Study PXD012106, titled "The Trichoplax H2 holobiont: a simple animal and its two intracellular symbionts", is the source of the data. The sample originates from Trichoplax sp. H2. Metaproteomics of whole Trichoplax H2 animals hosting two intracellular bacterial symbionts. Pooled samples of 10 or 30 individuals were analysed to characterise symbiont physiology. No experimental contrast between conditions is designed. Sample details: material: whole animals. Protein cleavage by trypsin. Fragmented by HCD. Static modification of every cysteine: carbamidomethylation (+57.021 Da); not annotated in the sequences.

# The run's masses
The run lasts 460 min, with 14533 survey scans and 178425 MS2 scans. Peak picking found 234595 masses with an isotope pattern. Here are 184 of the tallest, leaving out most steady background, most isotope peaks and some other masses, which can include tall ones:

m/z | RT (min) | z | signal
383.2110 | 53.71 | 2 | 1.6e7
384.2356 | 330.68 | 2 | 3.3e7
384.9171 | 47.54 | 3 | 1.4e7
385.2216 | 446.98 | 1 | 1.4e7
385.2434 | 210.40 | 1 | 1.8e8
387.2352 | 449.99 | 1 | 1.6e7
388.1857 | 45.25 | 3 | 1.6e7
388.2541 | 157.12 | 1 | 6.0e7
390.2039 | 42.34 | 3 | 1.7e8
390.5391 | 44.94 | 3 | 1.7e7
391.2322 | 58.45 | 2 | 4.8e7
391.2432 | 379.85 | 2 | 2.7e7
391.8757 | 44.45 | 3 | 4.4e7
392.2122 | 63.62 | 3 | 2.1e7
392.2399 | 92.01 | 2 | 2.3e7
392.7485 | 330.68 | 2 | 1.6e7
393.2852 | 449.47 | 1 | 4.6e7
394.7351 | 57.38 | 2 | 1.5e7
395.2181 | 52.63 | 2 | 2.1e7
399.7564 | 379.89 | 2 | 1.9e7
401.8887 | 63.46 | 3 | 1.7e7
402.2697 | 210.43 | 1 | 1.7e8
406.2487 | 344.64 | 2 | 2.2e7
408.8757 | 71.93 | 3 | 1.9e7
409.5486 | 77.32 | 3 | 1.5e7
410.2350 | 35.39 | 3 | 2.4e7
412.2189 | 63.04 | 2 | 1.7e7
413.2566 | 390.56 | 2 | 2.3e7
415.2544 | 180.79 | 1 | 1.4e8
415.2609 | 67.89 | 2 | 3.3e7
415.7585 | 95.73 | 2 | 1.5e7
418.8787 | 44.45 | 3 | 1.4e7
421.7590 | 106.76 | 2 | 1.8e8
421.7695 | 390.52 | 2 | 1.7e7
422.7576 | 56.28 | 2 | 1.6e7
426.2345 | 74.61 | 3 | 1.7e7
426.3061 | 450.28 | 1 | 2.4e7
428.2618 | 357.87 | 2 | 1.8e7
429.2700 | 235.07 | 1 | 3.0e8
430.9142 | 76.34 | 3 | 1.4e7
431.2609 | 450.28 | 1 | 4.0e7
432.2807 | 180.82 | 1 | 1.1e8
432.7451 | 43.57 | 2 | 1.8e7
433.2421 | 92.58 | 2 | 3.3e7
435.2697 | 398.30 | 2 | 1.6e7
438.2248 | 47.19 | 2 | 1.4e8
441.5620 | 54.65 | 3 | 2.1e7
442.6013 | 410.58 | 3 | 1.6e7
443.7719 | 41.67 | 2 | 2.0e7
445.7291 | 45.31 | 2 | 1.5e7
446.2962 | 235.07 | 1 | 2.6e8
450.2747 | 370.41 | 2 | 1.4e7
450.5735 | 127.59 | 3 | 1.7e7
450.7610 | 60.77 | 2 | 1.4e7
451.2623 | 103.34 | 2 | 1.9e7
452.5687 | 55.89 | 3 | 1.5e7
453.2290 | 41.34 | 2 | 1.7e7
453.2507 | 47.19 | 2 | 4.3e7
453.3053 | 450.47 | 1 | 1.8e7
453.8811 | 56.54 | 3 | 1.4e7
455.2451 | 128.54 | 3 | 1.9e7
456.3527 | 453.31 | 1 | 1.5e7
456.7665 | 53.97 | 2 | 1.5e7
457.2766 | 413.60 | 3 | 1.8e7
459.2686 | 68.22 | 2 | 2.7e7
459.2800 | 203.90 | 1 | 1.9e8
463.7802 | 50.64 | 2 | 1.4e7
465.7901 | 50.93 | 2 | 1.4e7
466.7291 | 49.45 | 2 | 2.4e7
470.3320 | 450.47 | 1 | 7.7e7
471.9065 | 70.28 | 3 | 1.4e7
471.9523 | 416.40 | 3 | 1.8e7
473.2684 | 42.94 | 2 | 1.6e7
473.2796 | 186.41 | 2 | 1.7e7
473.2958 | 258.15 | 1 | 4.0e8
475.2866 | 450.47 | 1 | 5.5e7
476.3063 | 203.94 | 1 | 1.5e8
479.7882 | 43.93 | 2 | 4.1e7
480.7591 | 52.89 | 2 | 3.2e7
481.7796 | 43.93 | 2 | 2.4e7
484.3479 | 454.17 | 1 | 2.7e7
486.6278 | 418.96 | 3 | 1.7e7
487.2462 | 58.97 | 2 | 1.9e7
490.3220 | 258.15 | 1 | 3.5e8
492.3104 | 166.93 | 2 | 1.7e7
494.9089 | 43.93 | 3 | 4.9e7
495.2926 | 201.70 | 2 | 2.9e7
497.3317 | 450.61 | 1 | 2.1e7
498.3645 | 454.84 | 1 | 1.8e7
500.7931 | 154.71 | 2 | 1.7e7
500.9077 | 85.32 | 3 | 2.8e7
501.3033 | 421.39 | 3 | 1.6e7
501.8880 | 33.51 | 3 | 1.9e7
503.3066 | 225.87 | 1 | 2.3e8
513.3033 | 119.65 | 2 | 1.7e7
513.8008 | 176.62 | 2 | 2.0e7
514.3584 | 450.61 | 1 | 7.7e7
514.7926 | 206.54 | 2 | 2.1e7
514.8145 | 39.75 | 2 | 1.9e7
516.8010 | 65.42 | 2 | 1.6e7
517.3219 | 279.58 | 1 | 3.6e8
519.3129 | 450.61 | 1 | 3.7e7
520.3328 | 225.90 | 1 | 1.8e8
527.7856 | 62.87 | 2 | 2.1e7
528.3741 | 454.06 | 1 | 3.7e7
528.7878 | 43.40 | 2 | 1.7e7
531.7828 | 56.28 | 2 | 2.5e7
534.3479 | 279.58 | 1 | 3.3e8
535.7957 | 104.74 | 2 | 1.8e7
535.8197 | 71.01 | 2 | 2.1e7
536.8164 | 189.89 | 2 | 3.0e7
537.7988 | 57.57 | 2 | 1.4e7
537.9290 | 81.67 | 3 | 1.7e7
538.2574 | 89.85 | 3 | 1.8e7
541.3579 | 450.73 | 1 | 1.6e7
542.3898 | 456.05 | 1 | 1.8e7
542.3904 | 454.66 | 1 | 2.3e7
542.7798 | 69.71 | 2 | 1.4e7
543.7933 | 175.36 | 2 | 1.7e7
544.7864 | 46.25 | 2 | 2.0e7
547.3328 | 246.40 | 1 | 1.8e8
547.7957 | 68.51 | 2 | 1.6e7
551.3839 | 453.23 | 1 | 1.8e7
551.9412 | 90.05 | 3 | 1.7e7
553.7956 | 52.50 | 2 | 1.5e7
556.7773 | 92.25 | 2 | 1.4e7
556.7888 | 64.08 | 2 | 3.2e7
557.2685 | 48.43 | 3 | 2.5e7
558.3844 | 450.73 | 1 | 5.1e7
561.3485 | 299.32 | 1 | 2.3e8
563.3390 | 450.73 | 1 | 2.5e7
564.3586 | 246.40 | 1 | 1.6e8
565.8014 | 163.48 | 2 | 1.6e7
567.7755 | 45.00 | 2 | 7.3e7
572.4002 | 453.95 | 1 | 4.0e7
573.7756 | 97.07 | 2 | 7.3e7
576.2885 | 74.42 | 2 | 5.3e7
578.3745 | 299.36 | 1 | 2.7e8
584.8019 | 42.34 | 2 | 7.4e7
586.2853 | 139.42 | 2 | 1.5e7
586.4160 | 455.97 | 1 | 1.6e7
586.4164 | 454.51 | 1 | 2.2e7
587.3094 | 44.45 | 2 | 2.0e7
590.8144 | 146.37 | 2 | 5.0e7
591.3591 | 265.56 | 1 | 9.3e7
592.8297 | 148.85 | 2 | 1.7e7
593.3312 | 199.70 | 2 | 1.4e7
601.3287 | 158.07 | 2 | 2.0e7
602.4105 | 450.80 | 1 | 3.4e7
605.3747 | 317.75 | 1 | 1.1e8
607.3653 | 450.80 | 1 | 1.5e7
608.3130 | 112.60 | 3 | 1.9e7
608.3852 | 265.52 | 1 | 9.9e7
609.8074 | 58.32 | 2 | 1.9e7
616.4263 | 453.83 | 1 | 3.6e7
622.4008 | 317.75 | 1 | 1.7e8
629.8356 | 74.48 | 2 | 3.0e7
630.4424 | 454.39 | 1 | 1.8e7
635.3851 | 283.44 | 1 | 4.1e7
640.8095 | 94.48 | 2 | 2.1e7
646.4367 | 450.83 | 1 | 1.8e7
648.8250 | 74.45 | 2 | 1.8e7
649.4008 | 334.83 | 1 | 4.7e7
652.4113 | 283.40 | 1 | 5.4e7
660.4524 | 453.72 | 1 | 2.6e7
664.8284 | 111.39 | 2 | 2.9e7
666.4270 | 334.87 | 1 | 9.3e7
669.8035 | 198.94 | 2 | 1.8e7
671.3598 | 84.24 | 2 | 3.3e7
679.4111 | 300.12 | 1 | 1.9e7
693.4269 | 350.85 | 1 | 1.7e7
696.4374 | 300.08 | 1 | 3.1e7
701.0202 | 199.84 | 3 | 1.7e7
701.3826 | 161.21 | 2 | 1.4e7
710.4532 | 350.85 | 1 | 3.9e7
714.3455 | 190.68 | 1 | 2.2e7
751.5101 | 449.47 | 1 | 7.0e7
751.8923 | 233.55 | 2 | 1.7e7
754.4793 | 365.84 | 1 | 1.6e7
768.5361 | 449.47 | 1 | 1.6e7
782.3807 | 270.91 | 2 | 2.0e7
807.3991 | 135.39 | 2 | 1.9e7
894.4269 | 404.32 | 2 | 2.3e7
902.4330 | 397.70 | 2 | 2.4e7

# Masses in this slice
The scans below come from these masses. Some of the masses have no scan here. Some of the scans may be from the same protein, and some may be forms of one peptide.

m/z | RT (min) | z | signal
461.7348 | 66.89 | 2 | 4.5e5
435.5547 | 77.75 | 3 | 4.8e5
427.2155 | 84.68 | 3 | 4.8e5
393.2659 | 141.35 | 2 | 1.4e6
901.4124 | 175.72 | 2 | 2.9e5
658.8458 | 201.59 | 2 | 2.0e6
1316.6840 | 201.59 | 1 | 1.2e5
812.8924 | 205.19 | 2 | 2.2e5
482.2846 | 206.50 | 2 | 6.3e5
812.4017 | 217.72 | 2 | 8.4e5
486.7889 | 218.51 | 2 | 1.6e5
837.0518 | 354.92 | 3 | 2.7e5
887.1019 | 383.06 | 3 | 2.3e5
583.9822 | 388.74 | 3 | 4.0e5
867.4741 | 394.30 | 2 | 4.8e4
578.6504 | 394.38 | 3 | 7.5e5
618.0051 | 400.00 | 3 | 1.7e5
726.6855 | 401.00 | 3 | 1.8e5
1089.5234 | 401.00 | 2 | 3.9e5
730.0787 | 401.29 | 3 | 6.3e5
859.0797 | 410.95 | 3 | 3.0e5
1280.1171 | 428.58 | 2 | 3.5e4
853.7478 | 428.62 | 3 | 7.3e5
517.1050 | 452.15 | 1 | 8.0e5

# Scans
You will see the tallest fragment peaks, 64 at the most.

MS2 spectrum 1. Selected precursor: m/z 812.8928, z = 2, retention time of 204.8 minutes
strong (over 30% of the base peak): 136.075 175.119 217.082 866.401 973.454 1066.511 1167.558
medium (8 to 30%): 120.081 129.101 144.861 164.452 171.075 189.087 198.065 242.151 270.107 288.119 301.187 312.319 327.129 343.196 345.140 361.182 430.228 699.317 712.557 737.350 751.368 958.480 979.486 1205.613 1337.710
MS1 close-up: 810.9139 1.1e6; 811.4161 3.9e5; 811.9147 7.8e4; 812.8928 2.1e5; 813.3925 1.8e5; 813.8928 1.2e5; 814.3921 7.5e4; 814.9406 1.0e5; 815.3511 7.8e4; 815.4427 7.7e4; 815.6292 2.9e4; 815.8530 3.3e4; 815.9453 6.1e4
Fragment annotation:
175.119,y1 +R
361.182,y3 +AD
751.368,y6 +NYL
866.401,y7 +N[Deamidated]
979.486,y8 +L
1066.511,y9 +S
1167.558,y10 +T
217.082,b2 +SE
288.119,b3 +A
345.140,b4 +G
270.107,b3-H2O
327.129,b4-H2O
189.087,a2
242.151,int AGL
343.196,int AGLT
136.075,immonium Y
Putative peptide: SEAGLTSLN[Deamidated]NYLADR
Posterior probability: 0.95
Close rivals: none close
Protein: Elongation factor 1-beta (TRIADDRAFT_36550, B3S869, Trichoplax adhaerens)

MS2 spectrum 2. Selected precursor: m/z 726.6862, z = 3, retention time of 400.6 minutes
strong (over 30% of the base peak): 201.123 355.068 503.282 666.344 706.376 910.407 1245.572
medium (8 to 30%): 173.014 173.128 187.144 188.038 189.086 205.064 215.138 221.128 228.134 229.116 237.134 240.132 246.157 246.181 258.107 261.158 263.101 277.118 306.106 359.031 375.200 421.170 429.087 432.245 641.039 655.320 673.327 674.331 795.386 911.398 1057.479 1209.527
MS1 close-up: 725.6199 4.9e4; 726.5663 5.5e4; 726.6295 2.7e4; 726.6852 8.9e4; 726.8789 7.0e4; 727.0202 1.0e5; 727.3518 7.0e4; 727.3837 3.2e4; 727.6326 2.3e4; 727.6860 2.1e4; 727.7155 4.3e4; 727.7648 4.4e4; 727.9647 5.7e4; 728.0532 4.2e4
Fragment annotation:
246.181,y2 +VK
432.245,y4 +GE
503.282,y5 +A
666.344,y6 +Y
795.386,y7 +E
910.407,y8 +D
1057.479,y9 +F
1245.572,y11 +ST
201.123,b2 +LS
673.327,b6
655.320,b6-H2O
173.128,a2
189.086,int ST
228.134,int NL
229.116,int EV
258.107,int AGE
261.158,int FL
263.101,int FD
375.200,int LNF
421.170,int EYAG
Putative peptide: LSMNLNFLSTFDEYAGEVK
Posterior probability: 0.99
Close rivals: none close
Protein: V-type proton ATPase subunit H (TRIADDRAFT_36227, B3S152, Trichoplax adhaerens)

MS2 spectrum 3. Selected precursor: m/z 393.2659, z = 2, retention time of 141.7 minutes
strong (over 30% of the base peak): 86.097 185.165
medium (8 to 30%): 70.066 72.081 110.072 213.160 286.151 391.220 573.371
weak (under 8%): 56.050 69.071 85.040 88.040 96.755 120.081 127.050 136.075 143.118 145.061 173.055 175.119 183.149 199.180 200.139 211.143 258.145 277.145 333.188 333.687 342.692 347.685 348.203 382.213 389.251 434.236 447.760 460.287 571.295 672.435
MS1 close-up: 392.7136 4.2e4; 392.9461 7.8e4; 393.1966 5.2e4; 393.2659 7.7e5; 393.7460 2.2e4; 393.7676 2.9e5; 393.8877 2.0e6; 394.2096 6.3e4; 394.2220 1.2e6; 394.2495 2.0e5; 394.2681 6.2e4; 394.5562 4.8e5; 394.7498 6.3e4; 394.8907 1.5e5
Fragment annotation:
175.119,y1 +R
389.251,y3 +TL
460.287,y4 +A
573.371,y5 +L
672.435,y6 +V
213.160,b2 +IV
185.165,a2
72.081,immonium V
86.097,immonium L/I
Putative peptide: IVLATLR
Posterior probability: 0.98
Close rivals: none close
Protein: V-type proton ATPase subunit H (TRIADDRAFT_36227, B3S152, Trichoplax adhaerens)

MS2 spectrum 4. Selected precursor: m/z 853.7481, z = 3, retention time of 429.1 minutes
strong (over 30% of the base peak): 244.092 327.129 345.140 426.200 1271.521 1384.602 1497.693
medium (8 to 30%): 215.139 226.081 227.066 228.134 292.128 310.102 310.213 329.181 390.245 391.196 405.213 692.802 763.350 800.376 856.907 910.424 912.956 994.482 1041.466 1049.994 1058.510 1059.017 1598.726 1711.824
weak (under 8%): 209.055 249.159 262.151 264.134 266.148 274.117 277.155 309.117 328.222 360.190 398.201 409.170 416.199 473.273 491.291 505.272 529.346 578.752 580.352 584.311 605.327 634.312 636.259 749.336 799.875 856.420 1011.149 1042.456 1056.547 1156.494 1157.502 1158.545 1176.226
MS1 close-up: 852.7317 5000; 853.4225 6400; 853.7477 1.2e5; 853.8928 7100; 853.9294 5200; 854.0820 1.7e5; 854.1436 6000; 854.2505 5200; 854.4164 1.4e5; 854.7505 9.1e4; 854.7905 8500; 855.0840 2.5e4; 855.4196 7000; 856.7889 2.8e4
Fragment annotation:
262.151,y2 +SR
390.245,y3 +K
505.272,y4 +D
634.312,y5 +E
763.350,y6 +E
910.424,y7 +F
1041.466,y8 +M
1156.494,y9 +D
578.752,y9^2
1271.521,y10 +D
636.259,y10^2
1384.602,y11 +I
692.802,y11^2
1497.693,y12 +L
749.336,y12^2
1598.726,y13 +T
799.875,y13^2
1711.824,y14 +L
856.420,y14^2
912.956,y15^2 +I
994.482,y16^2 +Y
1058.510,y17^2 +Q
244.092,b2 +DQ
345.140,b3 +T
1049.994,y17-NH3^2
226.081,b2-H2O
227.066,b2-NH3
327.129,b3-H2O
426.200,b4-H2O
215.139,int LT
228.134,int VQ
249.159,int YI-CO
264.134,int QY-CO
277.155,int YI
292.128,int QY
310.213,int ILT-H2O
328.222,int ILT
329.181,int QTV
391.196,int VQY
405.213,int QYI
800.376,y13^2 M+1
1059.017,y17^2 M+1
1157.502,y9 M+1
Putative peptide: DQTVQYILTLIDDMFEEDKSR
Posterior probability: 0.99
Close rivals: none close
Protein: V-type proton ATPase subunit H (TRIADDRAFT_36227, B3S152, Trichoplax adhaerens)

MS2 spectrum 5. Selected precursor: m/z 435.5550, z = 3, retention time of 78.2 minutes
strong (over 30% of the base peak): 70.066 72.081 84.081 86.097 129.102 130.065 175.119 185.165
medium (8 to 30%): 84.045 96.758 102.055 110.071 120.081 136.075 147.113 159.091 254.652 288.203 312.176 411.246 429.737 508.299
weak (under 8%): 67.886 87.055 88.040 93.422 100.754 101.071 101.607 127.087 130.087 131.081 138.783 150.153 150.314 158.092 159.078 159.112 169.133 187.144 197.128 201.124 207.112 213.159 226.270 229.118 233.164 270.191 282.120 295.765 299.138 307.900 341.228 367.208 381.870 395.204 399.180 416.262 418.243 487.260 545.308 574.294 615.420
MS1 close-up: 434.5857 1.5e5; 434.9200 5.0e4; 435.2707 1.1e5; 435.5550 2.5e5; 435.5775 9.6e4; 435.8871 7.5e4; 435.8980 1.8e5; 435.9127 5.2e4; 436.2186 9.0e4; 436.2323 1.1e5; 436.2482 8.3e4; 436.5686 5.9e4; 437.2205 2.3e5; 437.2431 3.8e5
Fragment annotation:
175.119,y1 +R
312.176,y2 +H
411.246,y3 +V
508.299,y4 +P
254.652,y4^2
282.120,b3 +SGH
395.204,b4 +L
399.180,b7^2 +EWS
158.092,y1-NH3
367.208,a4
169.133,int PV-CO
197.128,int PV
70.066,immonium P
72.081,immonium V
84.045,immonium E-H2O
86.097,immonium L/I
102.055,immonium E
110.071,immonium H
159.091,immonium W
Putative peptide: SGHLEWSPVHR
Posterior probability: 0.99
Close rivals: none close
Protein: V-type proton ATPase subunit H (TRIADDRAFT_36227, B3S152, Trichoplax adhaerens)

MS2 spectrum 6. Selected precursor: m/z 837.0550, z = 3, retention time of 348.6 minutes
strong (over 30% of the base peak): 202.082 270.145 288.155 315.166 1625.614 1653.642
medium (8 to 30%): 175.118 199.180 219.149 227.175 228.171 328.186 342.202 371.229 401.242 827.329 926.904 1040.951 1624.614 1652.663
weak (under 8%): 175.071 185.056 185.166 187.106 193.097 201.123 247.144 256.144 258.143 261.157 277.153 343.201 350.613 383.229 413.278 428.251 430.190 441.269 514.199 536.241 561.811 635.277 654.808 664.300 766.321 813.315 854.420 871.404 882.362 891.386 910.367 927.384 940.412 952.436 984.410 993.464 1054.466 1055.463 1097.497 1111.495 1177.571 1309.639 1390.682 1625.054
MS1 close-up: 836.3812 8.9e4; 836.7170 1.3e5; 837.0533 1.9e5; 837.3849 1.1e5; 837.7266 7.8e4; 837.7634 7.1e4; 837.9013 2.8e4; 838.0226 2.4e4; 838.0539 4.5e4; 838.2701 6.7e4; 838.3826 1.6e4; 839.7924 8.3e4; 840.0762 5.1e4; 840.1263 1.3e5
Fragment annotation:
536.241,y4
664.300,y5 +Q
910.367,y7 +DM
1653.642,y13
827.329,y13^2
891.386,y14^2 +K
1111.495,y18^2
175.071,b2 +SS
288.155,b3 +L
401.242,b4 +L
258.143,y2-H2O
882.362,y14-H2O^2
270.145,b3-H2O
383.229,b4-H2O
561.811,b10-NH3^2
328.186,int LDV
342.202,int LLD
343.201,int DVK
514.199,int PWDD
Putative peptide: SSLLLDVKPWDDETDMQEMEK
Posterior probability: 0.90
Close rivals: none close
Protein: Elongation factor 1-beta (TRIADDRAFT_36550, B3S869, Trichoplax adhaerens)

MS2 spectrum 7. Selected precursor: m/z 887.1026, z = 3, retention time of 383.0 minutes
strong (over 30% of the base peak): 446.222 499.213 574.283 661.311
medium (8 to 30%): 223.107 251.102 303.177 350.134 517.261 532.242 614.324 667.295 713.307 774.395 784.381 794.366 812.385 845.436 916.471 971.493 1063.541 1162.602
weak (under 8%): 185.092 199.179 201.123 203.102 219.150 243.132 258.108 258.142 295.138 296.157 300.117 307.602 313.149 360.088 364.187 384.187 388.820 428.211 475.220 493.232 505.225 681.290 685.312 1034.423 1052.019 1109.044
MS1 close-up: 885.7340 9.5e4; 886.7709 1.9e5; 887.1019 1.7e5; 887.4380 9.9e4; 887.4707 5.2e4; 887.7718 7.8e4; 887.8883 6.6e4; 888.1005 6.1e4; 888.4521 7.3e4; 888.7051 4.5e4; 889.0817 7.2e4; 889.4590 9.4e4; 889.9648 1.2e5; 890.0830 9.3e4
Fragment annotation:
446.222,y4
517.261,y5 +A
574.283,y6 +G
661.311,y7 +S
774.395,y8 +L
845.436,y9 +A
916.471,y10 +A
1063.541,y11 +F
1162.602,y12 +V
251.102,b2 +SY
364.187,b3 +I
493.232,b4 +E
713.307,b6 +GY
812.385,b7 +V
428.211,y4-H2O
475.220,b4-H2O
532.242,b5-H2O
794.366,b7-H2O
223.107,a2
784.381,a7
185.092,int PS
201.123,int LS
243.132,int IE
258.142,int LSG
295.138,int PSQ-H2O
300.117,int PSD
313.149,int PSQ
350.134,int EGY
384.187,int PSQA
499.213,int PSQAD
Putative peptide: SYIEGYVPSQADSVVFAALSGAPSDK selected as M+1
Posterior probability: 0.99
Close rivals: none close
Protein: Elongation factor 1-beta (TRIADDRAFT_36550, B3S869, Trichoplax adhaerens)

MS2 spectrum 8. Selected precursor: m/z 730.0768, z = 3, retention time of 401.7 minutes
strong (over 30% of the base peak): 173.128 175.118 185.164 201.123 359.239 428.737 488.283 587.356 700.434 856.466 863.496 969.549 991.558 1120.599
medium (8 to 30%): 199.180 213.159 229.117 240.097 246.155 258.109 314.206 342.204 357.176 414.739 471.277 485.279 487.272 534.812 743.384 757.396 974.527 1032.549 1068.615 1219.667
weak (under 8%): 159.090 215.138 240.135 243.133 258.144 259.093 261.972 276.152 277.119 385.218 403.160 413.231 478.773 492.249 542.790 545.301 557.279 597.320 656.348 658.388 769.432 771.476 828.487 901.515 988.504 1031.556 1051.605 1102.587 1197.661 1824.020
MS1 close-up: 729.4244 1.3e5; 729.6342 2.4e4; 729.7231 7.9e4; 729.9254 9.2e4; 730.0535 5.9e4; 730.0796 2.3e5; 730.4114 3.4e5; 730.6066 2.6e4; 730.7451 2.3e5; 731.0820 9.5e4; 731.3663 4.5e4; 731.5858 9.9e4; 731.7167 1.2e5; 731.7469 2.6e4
Fragment annotation:
175.118,y1 +R
246.155,y2 +A
359.239,y3 +I
488.283,y4 +E
587.356,y5 +V
700.434,y6 +I
863.496,y7 +Y
991.558,y8 +Q
1120.599,y9 +E
1219.667,y10 +V
201.123,b2 +LS
757.396,b8
856.466,b9 +V
428.737,b9^2
969.549,b10 +L
485.279,b10^2
1068.615,b11 +V
534.812,b11^2
1197.661,b12 +E
342.204,y6-NH3^2
974.527,y8-NH3
487.272,y8-H2O^2
1102.587,y9-H2O
173.128,a2
185.164,int VL-CO
213.159,int VL
215.138,int EI-CO
229.117,int VE
240.097,int EQ-H2O
243.133,int EI
258.109,int EQ
357.176,int VEQ
557.279,int PHGPPA
Putative peptide: LSPHGPPAVLVEQYIVEIAR
Posterior probability: 0.99
Close rivals: none close
Protein: IST1 homolog (TRIADDRAFT_52631, B3RJH8, Trichoplax adhaerens)

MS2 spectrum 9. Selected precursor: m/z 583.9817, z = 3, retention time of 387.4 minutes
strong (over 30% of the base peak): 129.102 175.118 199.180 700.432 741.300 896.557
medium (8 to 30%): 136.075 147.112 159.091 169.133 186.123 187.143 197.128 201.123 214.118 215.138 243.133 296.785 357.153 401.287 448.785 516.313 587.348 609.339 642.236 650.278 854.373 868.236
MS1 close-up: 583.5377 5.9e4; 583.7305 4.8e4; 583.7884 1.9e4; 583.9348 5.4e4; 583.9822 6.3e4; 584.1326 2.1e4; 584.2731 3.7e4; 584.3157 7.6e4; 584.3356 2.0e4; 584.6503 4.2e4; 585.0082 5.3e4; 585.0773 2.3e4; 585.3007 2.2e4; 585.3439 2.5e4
Fragment annotation:
175.118,y1 +R
401.287,y3 +IL
516.313,y4 +D
587.348,y5 +A
700.432,y6 +L
896.557,y8 +PV
448.785,y8^2
642.236,b5
741.300,b6 +V
854.373,b7 +I
169.133,int PV-CO
186.123,int NV-CO
197.128,int PV
214.118,int NV
Putative peptide: M[Oxidation]NEHNVIPVLADILR
Posterior probability: 0.99
Close rivals: none close
Protein: V-type proton ATPase subunit H (TRIADDRAFT_36227, B3S152, Trichoplax adhaerens)

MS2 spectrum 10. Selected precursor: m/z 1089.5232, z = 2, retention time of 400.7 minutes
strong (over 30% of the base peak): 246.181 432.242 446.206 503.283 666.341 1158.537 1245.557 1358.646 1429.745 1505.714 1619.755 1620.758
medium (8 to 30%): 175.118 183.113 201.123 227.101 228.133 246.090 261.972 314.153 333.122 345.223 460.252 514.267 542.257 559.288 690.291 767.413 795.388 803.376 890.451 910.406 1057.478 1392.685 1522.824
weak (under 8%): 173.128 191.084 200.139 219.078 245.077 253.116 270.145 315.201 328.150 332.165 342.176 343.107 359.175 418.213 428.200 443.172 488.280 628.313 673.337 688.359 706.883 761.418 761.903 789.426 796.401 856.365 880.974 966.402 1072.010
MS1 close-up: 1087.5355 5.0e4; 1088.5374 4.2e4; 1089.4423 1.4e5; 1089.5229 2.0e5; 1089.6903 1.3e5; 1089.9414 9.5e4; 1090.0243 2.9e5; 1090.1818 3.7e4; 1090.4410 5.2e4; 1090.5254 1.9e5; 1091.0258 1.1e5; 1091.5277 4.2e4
Same neutral mass as scan 2, in a different charge state and at about the same time. Shared peaks include that scan's y2, y4, y5, y6, y7, y8, y9 and y11.
Fragment annotation:
246.181,y2 +VK
432.242,y4 +GE
503.283,y5 +A
666.341,y6 +Y
795.388,y7 +E
910.406,y8 +D
1057.478,y9 +F
1158.537,y10 +T
1245.557,y11 +S
1358.646,y12 +L
1505.714,y13 +F
1619.755,y14 +N
201.123,b2 +LS
332.165,b3 +M
446.206,b4 +N
559.288,b5 +L
673.337,b6 +N
183.113,b2-H2O
314.153,b3-H2O
428.200,b4-H2O
542.257,b5-NH3
803.376,b7-NH3
173.128,a2
418.213,a4
191.084,int SM-CO
200.139,int NL-CO
219.078,int SM
228.133,int NL
245.077,int DE
246.090,int MN
333.122,int SMN
342.176,int NLN
359.175,int MNL
1620.758,y14 M+1
Putative peptide: LSMNLNFLSTFDEYAGEVK
Posterior probability: 0.99
Close rivals: none close
Protein: V-type proton ATPase subunit H (TRIADDRAFT_36227, B3S152, Trichoplax adhaerens)

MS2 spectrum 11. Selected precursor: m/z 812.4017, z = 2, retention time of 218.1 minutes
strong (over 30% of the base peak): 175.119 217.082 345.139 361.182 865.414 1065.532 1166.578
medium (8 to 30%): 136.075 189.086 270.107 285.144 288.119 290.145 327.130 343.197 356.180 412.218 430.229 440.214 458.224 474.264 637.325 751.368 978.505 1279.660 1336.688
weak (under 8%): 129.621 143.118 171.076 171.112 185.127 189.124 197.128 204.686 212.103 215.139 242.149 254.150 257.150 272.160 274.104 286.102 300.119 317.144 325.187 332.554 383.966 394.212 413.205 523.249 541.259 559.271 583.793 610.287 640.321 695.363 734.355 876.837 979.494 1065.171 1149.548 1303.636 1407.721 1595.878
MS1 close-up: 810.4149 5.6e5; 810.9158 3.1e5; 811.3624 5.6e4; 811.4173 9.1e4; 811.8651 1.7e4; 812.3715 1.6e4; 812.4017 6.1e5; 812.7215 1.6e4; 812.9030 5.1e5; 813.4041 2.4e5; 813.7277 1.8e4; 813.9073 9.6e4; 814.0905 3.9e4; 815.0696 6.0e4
Relative to scan 1, the neutral mass is about 0.98 Da lighter. Recurring here: that scan's b2, b3, b4, y1, y3 and y6. Moved by the same mass: scan 1's y7 to 865.414, y8 to 978.505, y9 to 1065.532, y10 to 1166.578.
Fragment annotation:
175.119,y1 +R
290.145,y2 +D
361.182,y3 +A
474.264,y4 +L
637.325,y5 +Y
751.368,y6 +N
865.414,y7 +N
978.505,y8 +L
1065.532,y9 +S
1166.578,y10 +T
583.793,y10^2
1279.660,y11 +L
1336.688,y12 +G
1407.721,y13 +A
217.082,b2 +SE
288.119,b3 +A
345.139,b4 +G
458.224,b5 +L
559.271,b6 +T
1149.548,y10-NH3
695.363,y13-H2O^2
270.107,b3-H2O
327.130,b4-H2O
440.214,b5-H2O
541.259,b6-H2O
189.086,a2
317.144,a4
430.229,a5
143.118,int GL-CO
171.112,int GL
185.127,int LA
197.128,int LT-H2O
215.139,int LT
242.149,int AGL
254.150,int GLT-H2O
272.160,int GLT
343.197,int AGLT
136.075,immonium Y
Putative peptide: SEAGLTSLNNYLADR
Posterior probability: 0.99
Close rivals: none close
Protein: Elongation factor 1-beta (TRIADDRAFT_36550, B3S869, Trichoplax adhaerens)

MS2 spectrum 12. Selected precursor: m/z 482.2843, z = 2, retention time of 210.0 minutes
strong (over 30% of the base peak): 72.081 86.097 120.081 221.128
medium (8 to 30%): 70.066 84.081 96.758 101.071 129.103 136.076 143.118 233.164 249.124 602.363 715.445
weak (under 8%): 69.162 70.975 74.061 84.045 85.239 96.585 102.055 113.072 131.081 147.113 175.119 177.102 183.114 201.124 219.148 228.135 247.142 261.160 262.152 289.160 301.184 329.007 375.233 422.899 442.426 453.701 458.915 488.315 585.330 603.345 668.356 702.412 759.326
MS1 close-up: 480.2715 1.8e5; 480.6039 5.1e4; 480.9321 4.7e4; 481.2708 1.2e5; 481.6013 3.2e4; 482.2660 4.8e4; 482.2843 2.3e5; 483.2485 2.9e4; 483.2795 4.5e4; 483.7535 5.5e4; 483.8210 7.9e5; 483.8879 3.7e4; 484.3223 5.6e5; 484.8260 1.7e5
Fragment annotation:
175.119,y1 +R
262.152,y2 +S
375.233,y3 +I
488.315,y4 +L
602.363,y5 +N
715.445,y6 +I
249.124,b2 +TF
702.412,b6
585.330,y5-NH3
74.061,a1
221.128,a2
183.114,int IS-H2O
201.124,int IS
228.135,int IN
233.164,int FI-CO
261.160,int FI
86.097,immonium L/I
120.081,immonium F
Putative peptide: TFINLISR
Posterior probability: 0.99
Close rivals: none close
Protein: V-type proton ATPase subunit H (TRIADDRAFT_36227, B3S152, Trichoplax adhaerens)

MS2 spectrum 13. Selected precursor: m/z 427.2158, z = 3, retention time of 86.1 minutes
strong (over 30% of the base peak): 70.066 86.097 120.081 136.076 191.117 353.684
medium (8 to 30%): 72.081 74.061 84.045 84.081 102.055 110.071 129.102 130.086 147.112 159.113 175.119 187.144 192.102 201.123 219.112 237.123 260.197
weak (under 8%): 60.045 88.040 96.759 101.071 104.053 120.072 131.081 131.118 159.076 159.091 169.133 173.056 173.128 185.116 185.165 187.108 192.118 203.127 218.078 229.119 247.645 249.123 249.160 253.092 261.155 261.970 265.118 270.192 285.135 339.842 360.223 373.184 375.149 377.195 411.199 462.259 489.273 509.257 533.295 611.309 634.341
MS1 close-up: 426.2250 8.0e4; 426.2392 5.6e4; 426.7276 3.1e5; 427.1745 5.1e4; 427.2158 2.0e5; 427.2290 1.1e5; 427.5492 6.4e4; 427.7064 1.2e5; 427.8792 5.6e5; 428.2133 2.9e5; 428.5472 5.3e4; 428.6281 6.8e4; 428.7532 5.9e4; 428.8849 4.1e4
Fragment annotation:
147.112,y1 +K
74.061,y1^2
131.081,y2^2 +N
360.223,y3 +V
489.273,y4 +E
377.195,y6^2 +YT
261.155,b2 +LF
129.102,y1-H2O
130.086,y1-NH3
509.257,b4-H2O
201.123,int EV-CO
229.119,int EV
237.123,int YT-CO
265.118,int YT
285.135,int FH
72.081,immonium V
84.045,immonium E-H2O
84.081,immonium K-NH3
86.097,immonium L/I
102.055,immonium E
110.071,immonium H
120.081,immonium F
136.076,immonium Y
Putative peptide: LFHEYTEVNK
Posterior probability: 0.95
Close rivals: none close
Protein: V-type proton ATPase subunit H (TRIADDRAFT_36227, B3S152, Trichoplax adhaerens)

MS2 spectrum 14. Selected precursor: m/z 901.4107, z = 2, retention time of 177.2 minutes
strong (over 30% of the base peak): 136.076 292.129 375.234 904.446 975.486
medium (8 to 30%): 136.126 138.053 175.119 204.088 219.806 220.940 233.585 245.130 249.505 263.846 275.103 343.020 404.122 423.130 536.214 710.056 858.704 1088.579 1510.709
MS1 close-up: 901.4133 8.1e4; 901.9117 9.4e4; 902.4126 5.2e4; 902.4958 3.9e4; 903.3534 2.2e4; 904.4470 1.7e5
Fragment annotation: no ion series assigned
Putative peptide: unknown

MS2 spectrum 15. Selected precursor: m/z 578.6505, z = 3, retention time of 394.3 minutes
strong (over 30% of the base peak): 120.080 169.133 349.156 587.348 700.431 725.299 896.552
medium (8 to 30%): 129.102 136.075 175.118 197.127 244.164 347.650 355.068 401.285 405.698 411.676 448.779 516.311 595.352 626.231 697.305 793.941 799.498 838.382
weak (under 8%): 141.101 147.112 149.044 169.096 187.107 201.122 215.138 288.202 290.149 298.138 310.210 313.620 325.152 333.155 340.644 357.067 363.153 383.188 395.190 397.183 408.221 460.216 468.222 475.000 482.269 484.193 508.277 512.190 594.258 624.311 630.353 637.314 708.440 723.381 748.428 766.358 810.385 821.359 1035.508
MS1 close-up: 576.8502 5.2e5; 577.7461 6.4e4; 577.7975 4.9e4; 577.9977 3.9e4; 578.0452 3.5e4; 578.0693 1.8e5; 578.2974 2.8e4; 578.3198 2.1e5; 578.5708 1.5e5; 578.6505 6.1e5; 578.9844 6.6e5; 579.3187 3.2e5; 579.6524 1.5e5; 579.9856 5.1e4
Compared with scan 9, the neutral mass is about 15.99 Da lighter. Recurring here: that scan's y1, y3, y4, y5, y6, y8 and y8^2. Moved by the same mass: that scan's b5 to 626.231, b6 to 725.299, b7 to 838.382.
Fragment annotation:
175.118,y1 +R
288.202,y2 +L
401.285,y3 +I
516.311,y4 +D
587.348,y5 +A
700.431,y6 +L
799.498,y7 +V
896.552,y8 +P
448.779,y8^2
512.190,b4
626.231,b5 +N
313.620,b5^2
725.299,b6 +V
363.153,b6^2
838.382,b7 +I
468.222,b8^2 +P
821.359,b7-NH3
484.193,a4
697.305,a6
810.385,a7
169.133,int PV-CO
197.127,int PV
310.210,int VIP
Putative peptide: MNEHNVIPVLADILR
Posterior probability: 0.99
Close rivals: none close
Protein: V-type proton ATPase subunit H (TRIADDRAFT_36227, B3S152, Trichoplax adhaerens)

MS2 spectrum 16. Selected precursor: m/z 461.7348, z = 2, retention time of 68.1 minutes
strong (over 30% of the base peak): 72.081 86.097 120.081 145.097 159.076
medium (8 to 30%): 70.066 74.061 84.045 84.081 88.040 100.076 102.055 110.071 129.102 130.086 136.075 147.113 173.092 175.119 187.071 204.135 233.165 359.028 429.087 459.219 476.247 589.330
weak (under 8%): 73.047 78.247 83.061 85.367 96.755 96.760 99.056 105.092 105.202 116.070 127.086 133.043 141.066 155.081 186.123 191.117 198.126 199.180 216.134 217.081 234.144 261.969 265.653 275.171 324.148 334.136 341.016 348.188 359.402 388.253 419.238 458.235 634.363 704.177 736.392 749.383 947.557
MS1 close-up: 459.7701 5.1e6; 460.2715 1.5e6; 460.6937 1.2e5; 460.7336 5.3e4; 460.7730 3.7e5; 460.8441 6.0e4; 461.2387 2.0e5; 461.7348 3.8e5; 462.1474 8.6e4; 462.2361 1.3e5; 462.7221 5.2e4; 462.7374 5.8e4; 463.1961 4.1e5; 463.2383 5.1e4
Fragment annotation:
147.113,y1 +K
234.144,y2 +S
348.188,y3 +N
476.247,y4 +Q
589.330,y5 +I
736.392,y6 +F
187.071,b2 +DA
334.136,b3 +F
129.102,y1-H2O
130.086,y1-NH3
216.134,y2-H2O
458.235,y4-H2O
459.219,y4-NH3
88.040,a1
159.076,a2
84.045,immonium Q-NH3
84.081,immonium K-NH3
86.097,immonium L/I
120.081,immonium F
Putative peptide: DAFIQNSK
Posterior probability: 0.99
Close rivals: none close
Protein: V-type proton ATPase subunit H (TRIADDRAFT_36227, B3S152, Trichoplax adhaerens)
Probable second peptide in the scan: ATDVM[Oxidation]IAGK (2+, m/z 461.24): b2 173.092, y2 204.135, y3 275.171, y4 388.253, y6 634.363, y7 749.383

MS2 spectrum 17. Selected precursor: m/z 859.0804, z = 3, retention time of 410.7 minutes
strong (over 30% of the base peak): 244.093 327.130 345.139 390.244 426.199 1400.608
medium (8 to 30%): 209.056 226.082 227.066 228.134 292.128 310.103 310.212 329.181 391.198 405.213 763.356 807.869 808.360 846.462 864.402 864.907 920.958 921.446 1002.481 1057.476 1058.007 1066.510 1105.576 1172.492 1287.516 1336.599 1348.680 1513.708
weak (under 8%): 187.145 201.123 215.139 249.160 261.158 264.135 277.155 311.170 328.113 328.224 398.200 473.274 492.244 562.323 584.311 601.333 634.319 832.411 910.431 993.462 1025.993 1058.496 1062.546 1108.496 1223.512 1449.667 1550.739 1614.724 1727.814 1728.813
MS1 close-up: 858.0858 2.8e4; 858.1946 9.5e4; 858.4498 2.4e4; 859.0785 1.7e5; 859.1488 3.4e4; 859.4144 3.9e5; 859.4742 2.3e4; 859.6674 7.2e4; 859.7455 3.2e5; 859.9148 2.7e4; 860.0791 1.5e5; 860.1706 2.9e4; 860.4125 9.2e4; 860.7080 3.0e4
Against scan 4, the neutral mass is about 16.00 Da heavier. Shared peaks include scan 4's b2, b3, y3, y5, y6 and y7. Shifted by that mass: that scan's y8 to 1057.476, y9 to 1172.492, y10 to 1287.516, y11 to 1400.608, y12 to 1513.708.
Fragment annotation:
390.244,y3 +KSR
634.319,y5 +ED
763.356,y6 +E
910.431,y7 +F
1057.476,y8 +M[Oxidation]
1172.492,y9 +D
1287.516,y10 +D
1400.608,y11 +I
1513.708,y12 +L
1614.724,y13 +T
807.869,y13^2
1727.814,y14 +L
864.402,y14^2
920.958,y15^2 +I
1002.481,y16^2 +Y
1066.510,y17^2 +Q
244.093,b2 +DQ
345.139,b3 +T
1062.546,b9
1108.496,y9-CH4SO
1223.512,y10-CH4SO
1336.599,y11-CH4SO
1550.739,y13-CH4SO
832.411,y14-CH4SO^2
993.462,y16-H2O^2
1058.007,y17-NH3^2
226.082,b2-H2O
227.066,b2-NH3
327.130,b3-H2O
328.113,b3-NH3
426.199,b4-H2O
187.145,int LT-CO
201.123,int TV
215.139,int LT
228.134,int VQ
249.160,int YI-CO
264.135,int QY-CO
277.155,int YI
292.128,int QY
310.212,int ILT-H2O
311.170,int QTV-H2O
328.224,int ILT
329.181,int QTV
391.198,int VQY
405.213,int QYI
492.244,int TVQY
864.907,y14^2 M+1
1728.813,y14 M+1
Putative peptide: DQTVQYILTLIDDM[Oxidation]FEEDKSR
Posterior probability: 0.99
Close rivals: none close
Protein: V-type proton ATPase subunit H (TRIADDRAFT_36227, B3S152, Trichoplax adhaerens)

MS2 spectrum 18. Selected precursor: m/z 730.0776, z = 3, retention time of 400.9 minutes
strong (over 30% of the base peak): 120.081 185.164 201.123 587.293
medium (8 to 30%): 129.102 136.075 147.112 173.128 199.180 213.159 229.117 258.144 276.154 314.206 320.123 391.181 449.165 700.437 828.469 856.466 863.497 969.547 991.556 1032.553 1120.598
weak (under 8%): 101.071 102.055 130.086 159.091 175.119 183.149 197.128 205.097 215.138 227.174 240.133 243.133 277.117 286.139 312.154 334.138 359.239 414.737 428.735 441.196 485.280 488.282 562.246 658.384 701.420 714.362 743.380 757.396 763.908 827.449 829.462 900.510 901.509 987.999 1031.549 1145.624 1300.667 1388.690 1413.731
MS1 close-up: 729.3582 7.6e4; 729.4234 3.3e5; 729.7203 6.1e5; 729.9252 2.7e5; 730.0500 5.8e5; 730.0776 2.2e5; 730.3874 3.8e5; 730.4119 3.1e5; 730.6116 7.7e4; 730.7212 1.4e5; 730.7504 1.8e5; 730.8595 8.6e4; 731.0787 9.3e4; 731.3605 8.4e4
The same precursor as scan 8. The peaks in common include that scan's b10^2, y1, y3, y4, y6, y7, y8 and y9.
Fragment annotation:
175.119,y1 +R
359.239,y3 +IA
488.282,y4 +E
700.437,y6 +IV
863.497,y7 +Y
991.556,y8 +Q
1120.598,y9 +E
201.123,b2 +LS
757.396,b8
856.466,b9 +V
428.735,b9^2
969.547,b10 +L
485.280,b10^2
173.128,a2
828.469,a9
101.071,immonium Q
102.055,immonium E
136.075,immonium Y
Putative peptide: LSPHGPPAVLVEQYIVEIAR
Posterior probability: 0.99
Close rivals: none close
Protein: IST1 homolog (TRIADDRAFT_52631, B3RJH8, Trichoplax adhaerens)

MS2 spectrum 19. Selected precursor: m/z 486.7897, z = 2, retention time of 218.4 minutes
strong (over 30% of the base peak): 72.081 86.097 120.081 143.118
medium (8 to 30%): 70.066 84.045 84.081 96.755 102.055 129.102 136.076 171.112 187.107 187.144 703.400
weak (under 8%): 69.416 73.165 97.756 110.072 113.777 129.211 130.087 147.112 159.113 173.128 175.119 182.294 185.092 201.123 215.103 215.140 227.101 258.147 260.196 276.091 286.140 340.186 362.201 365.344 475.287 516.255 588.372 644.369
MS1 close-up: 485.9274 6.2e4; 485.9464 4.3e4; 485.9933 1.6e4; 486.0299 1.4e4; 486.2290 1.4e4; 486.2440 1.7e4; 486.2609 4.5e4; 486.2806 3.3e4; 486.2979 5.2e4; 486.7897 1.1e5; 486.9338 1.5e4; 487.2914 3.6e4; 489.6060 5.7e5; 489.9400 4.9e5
Fragment annotation:
147.112,y1 +K
362.201,y3 +NT
475.287,y4 +L
588.372,y5 +L
703.400,y6 +D
171.112,b2 +GL
129.102,y1-H2O
130.087,y1-NH3
143.118,a2
187.107,int VD-CO
215.103,int VD
72.081,immonium V
84.081,immonium K-NH3
86.097,immonium L/I
Putative peptide: GLVDLLNTK
Posterior probability: 0.99
Close rivals: none close
Protein: V-type proton ATPase subunit H (TRIADDRAFT_36227, B3S152, Trichoplax adhaerens)

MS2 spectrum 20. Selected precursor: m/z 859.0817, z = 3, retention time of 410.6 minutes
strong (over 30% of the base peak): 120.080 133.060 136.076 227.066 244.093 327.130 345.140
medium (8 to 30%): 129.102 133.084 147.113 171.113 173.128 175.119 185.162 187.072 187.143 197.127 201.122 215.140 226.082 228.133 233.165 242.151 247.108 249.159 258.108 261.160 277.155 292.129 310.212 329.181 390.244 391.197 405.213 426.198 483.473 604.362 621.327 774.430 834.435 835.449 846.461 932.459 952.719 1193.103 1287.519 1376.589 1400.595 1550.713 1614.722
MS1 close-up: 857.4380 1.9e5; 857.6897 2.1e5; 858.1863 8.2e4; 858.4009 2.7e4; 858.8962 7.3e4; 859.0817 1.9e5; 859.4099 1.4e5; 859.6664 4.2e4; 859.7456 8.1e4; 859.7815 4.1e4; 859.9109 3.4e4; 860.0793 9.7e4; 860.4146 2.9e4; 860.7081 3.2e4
Same precursor as scan 17 and at about the same time. Shared peaks include scan 17's b2, b3, y3, y10, y11 and y13.
Fragment annotation:
175.119,y1 +R
390.244,y3 +KS
1287.519,y10
1400.595,y11 +I
1614.722,y13 +TL
244.093,b2 +DQ
345.140,b3 +T
226.082,b2-H2O
227.066,b2-NH3
327.130,b3-H2O
426.198,b4-H2O
173.128,int TV-CO
187.143,int LT-CO
197.127,int LT-H2O
201.122,int TV
215.140,int LT
228.133,int VQ
249.159,int YI-CO
277.155,int YI
292.129,int QY
329.181,int QTV
391.197,int VQY
405.213,int QYI
120.080,immonium F
136.076,immonium Y
Putative peptide: DQTVQYILTLIDDM[Oxidation]FEEDKSR
Posterior probability: 0.90
Close rivals: none close
Protein: V-type proton ATPase subunit H (TRIADDRAFT_36227, B3S152, Trichoplax adhaerens)

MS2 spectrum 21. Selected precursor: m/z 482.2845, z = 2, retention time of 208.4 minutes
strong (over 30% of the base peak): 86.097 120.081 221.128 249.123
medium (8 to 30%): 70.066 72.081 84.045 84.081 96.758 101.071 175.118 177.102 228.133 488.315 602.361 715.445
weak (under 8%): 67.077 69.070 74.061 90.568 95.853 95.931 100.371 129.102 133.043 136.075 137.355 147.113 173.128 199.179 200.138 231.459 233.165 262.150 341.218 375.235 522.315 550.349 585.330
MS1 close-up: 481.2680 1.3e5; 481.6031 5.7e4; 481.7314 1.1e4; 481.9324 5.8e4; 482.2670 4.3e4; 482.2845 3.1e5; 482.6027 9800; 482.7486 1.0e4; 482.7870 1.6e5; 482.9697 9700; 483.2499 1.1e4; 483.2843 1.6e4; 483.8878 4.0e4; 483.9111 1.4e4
The same precursor as scan 12, but 2 min earlier. Recurring here: that scan's b2, y1, y2, y3, y4, y5 and y6.
Fragment annotation:
175.118,y1 +R
262.150,y2 +S
375.235,y3 +I
488.315,y4 +L
602.361,y5 +N
715.445,y6 +I
249.123,b2 +TF
585.330,y5-NH3
74.061,a1
221.128,a2
200.138,int IN-CO
228.133,int IN
341.218,int INL
86.097,immonium L/I
120.081,immonium F
Putative peptide: TFINLISR
Posterior probability: 0.99
Close rivals: none close
Protein: V-type proton ATPase subunit H (TRIADDRAFT_36227, B3S152, Trichoplax adhaerens)

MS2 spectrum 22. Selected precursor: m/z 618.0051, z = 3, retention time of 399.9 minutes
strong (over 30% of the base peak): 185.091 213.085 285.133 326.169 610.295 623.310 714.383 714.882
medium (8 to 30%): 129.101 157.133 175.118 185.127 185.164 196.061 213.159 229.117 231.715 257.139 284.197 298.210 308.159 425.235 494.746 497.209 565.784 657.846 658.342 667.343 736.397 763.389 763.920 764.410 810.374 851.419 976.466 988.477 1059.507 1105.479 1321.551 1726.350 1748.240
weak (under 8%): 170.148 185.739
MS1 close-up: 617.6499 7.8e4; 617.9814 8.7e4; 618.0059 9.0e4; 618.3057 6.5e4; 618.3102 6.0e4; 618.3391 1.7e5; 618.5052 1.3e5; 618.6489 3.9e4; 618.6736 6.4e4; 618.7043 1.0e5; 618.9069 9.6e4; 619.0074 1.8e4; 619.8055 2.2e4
Fragment annotation:
175.118,y1 +R
623.310,y5
736.397,y6 +I
851.419,y7 +D
988.477,y8 +H
494.746,y8^2
1059.507,y9 +A
565.784,y10^2 +A
657.846,y12^2 +AI
714.383,y13^2 +L
763.920,y14^2 +V
213.085,b2 +DP
326.169,b3 +L
425.235,b4 +V
308.159,b3-H2O
185.091,a2
157.133,int LA-CO
185.127,int LA
185.164,int LV-CO
213.159,int LV
229.117,int DI
284.197,int VLA
298.210,int LAI
658.342,y12^2 M+1
714.882,y13^2 M+1
Putative peptide: DPLVLAIAAHDIGEYVR
Posterior probability: 0.99
Close rivals: none close
Protein: V-type proton ATPase subunit H (TRIADDRAFT_36227, B3S152, Trichoplax adhaerens)

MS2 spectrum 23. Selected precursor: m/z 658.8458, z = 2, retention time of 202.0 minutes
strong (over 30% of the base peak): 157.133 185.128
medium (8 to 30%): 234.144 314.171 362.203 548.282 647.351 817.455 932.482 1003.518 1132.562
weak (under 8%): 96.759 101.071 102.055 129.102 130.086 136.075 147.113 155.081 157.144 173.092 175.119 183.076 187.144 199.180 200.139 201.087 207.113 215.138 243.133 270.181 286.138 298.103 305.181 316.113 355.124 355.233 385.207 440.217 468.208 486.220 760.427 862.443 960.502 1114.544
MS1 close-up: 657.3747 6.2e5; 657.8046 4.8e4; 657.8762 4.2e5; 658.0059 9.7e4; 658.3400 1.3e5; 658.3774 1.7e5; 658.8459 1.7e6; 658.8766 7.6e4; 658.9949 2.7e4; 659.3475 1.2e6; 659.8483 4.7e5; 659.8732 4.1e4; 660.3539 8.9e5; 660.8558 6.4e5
Fragment annotation:
147.113,y1 +K
234.144,y2 +S
305.181,y3 +A
362.203,y4 +G
548.282,y5 +W
647.351,y6 +V
760.427,y7 +L
817.455,y8 +G
932.482,y9 +D
1003.518,y10 +A
1132.562,y11 +E
185.128,b2 +AI
314.171,b3 +E
385.207,b4 +A
129.102,y1-H2O
130.086,y1-NH3
1114.544,y11-H2O
157.133,a2
173.092,int EA-CO
183.076,int EA-H2O
201.087,int EA
215.138,int IE-CO
243.133,int IE
270.181,int GLV
286.138,int DGL
298.103,int EAD-H2O
316.113,int EAD
102.055,immonium E
Putative peptide: AIEADGLVWGASK
Posterior probability: 0.99
Close rivals: none close
Protein: Elongation factor 1-beta (TRIADDRAFT_36550, B3S869, Trichoplax adhaerens)

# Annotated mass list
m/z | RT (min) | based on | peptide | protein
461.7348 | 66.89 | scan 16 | DAFIQNSK | V-type proton ATPase subunit H (B3S152)
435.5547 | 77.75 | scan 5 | SGHLEWSPVHR | V-type proton ATPase subunit H (B3S152)
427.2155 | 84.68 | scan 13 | LFHEYTEVNK | V-type proton ATPase subunit H (B3S152)
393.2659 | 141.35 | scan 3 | IVLATLR | V-type proton ATPase subunit H (B3S152)
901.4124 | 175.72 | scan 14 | no label | -
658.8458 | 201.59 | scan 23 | AIEADGLVWGASK | Elongation factor 1-beta (B3S869)
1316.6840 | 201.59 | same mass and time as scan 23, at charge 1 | AIEADGLVWGASK | Elongation factor 1-beta (B3S869)
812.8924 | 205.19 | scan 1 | SEAGLTSLN[Deamidated]NYLADR | Elongation factor 1-beta (B3S869)
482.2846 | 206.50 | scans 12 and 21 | TFINLISR | V-type proton ATPase subunit H (B3S152)
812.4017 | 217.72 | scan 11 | SEAGLTSLNNYLADR | Elongation factor 1-beta (B3S869)
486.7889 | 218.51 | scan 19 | GLVDLLNTK | V-type proton ATPase subunit H (B3S152)
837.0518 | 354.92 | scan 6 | SSLLLDVKPWDDETDMQEMEK | Elongation factor 1-beta (B3S869)
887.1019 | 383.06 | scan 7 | SYIEGYVPSQADSVVFAALSGAPSDK selected as M+1 | Elongation factor 1-beta (B3S869)
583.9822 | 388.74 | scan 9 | M[Oxidation]NEHNVIPVLADILR | V-type proton ATPase subunit H (B3S152)
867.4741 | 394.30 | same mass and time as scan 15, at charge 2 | MNEHNVIPVLADILR | V-type proton ATPase subunit H (B3S152)
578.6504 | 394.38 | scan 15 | MNEHNVIPVLADILR | V-type proton ATPase subunit H (B3S152)
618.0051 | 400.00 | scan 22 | DPLVLAIAAHDIGEYVR | V-type proton ATPase subunit H (B3S152)
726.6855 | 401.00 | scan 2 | LSMNLNFLSTFDEYAGEVK | V-type proton ATPase subunit H (B3S152)
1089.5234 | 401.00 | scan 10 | LSMNLNFLSTFDEYAGEVK | V-type proton ATPase subunit H (B3S152)
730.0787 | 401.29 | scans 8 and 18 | LSPHGPPAVLVEQYIVEIAR | IST1 homolog (B3RJH8)
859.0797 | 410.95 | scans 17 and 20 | DQTVQYILTLIDDM[Oxidation]FEEDKSR | V-type proton ATPase subunit H (B3S152)
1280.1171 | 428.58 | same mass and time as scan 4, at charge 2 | DQTVQYILTLIDDMFEEDKSR | V-type proton ATPase subunit H (B3S152)
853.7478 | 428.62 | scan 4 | DQTVQYILTLIDDMFEEDKSR | V-type proton ATPase subunit H (B3S152)
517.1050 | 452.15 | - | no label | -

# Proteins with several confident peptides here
- Scans 1, 6, 7, 11 and 23: 4 peptides of Elongation factor 1-beta (TRIADDRAFT_36550, B3S869, Trichoplax adhaerens). These scans cover residues 8-48, 133-153 and 157-169 of its 218 residues.
- Scans 2, 3, 4, 5, 9, 10, 12, 13, 15, 16, 17, 19, 20, 21 and 22: 10 peptides of V-type proton ATPase subunit H (TRIADDRAFT_36227, B3S152, Trichoplax adhaerens). These scans cover residues 45-52, 58-65, 69-89, 92-101, 191-199, 225-239, 249-255, 306-335 and 367-383 of its 448 residues.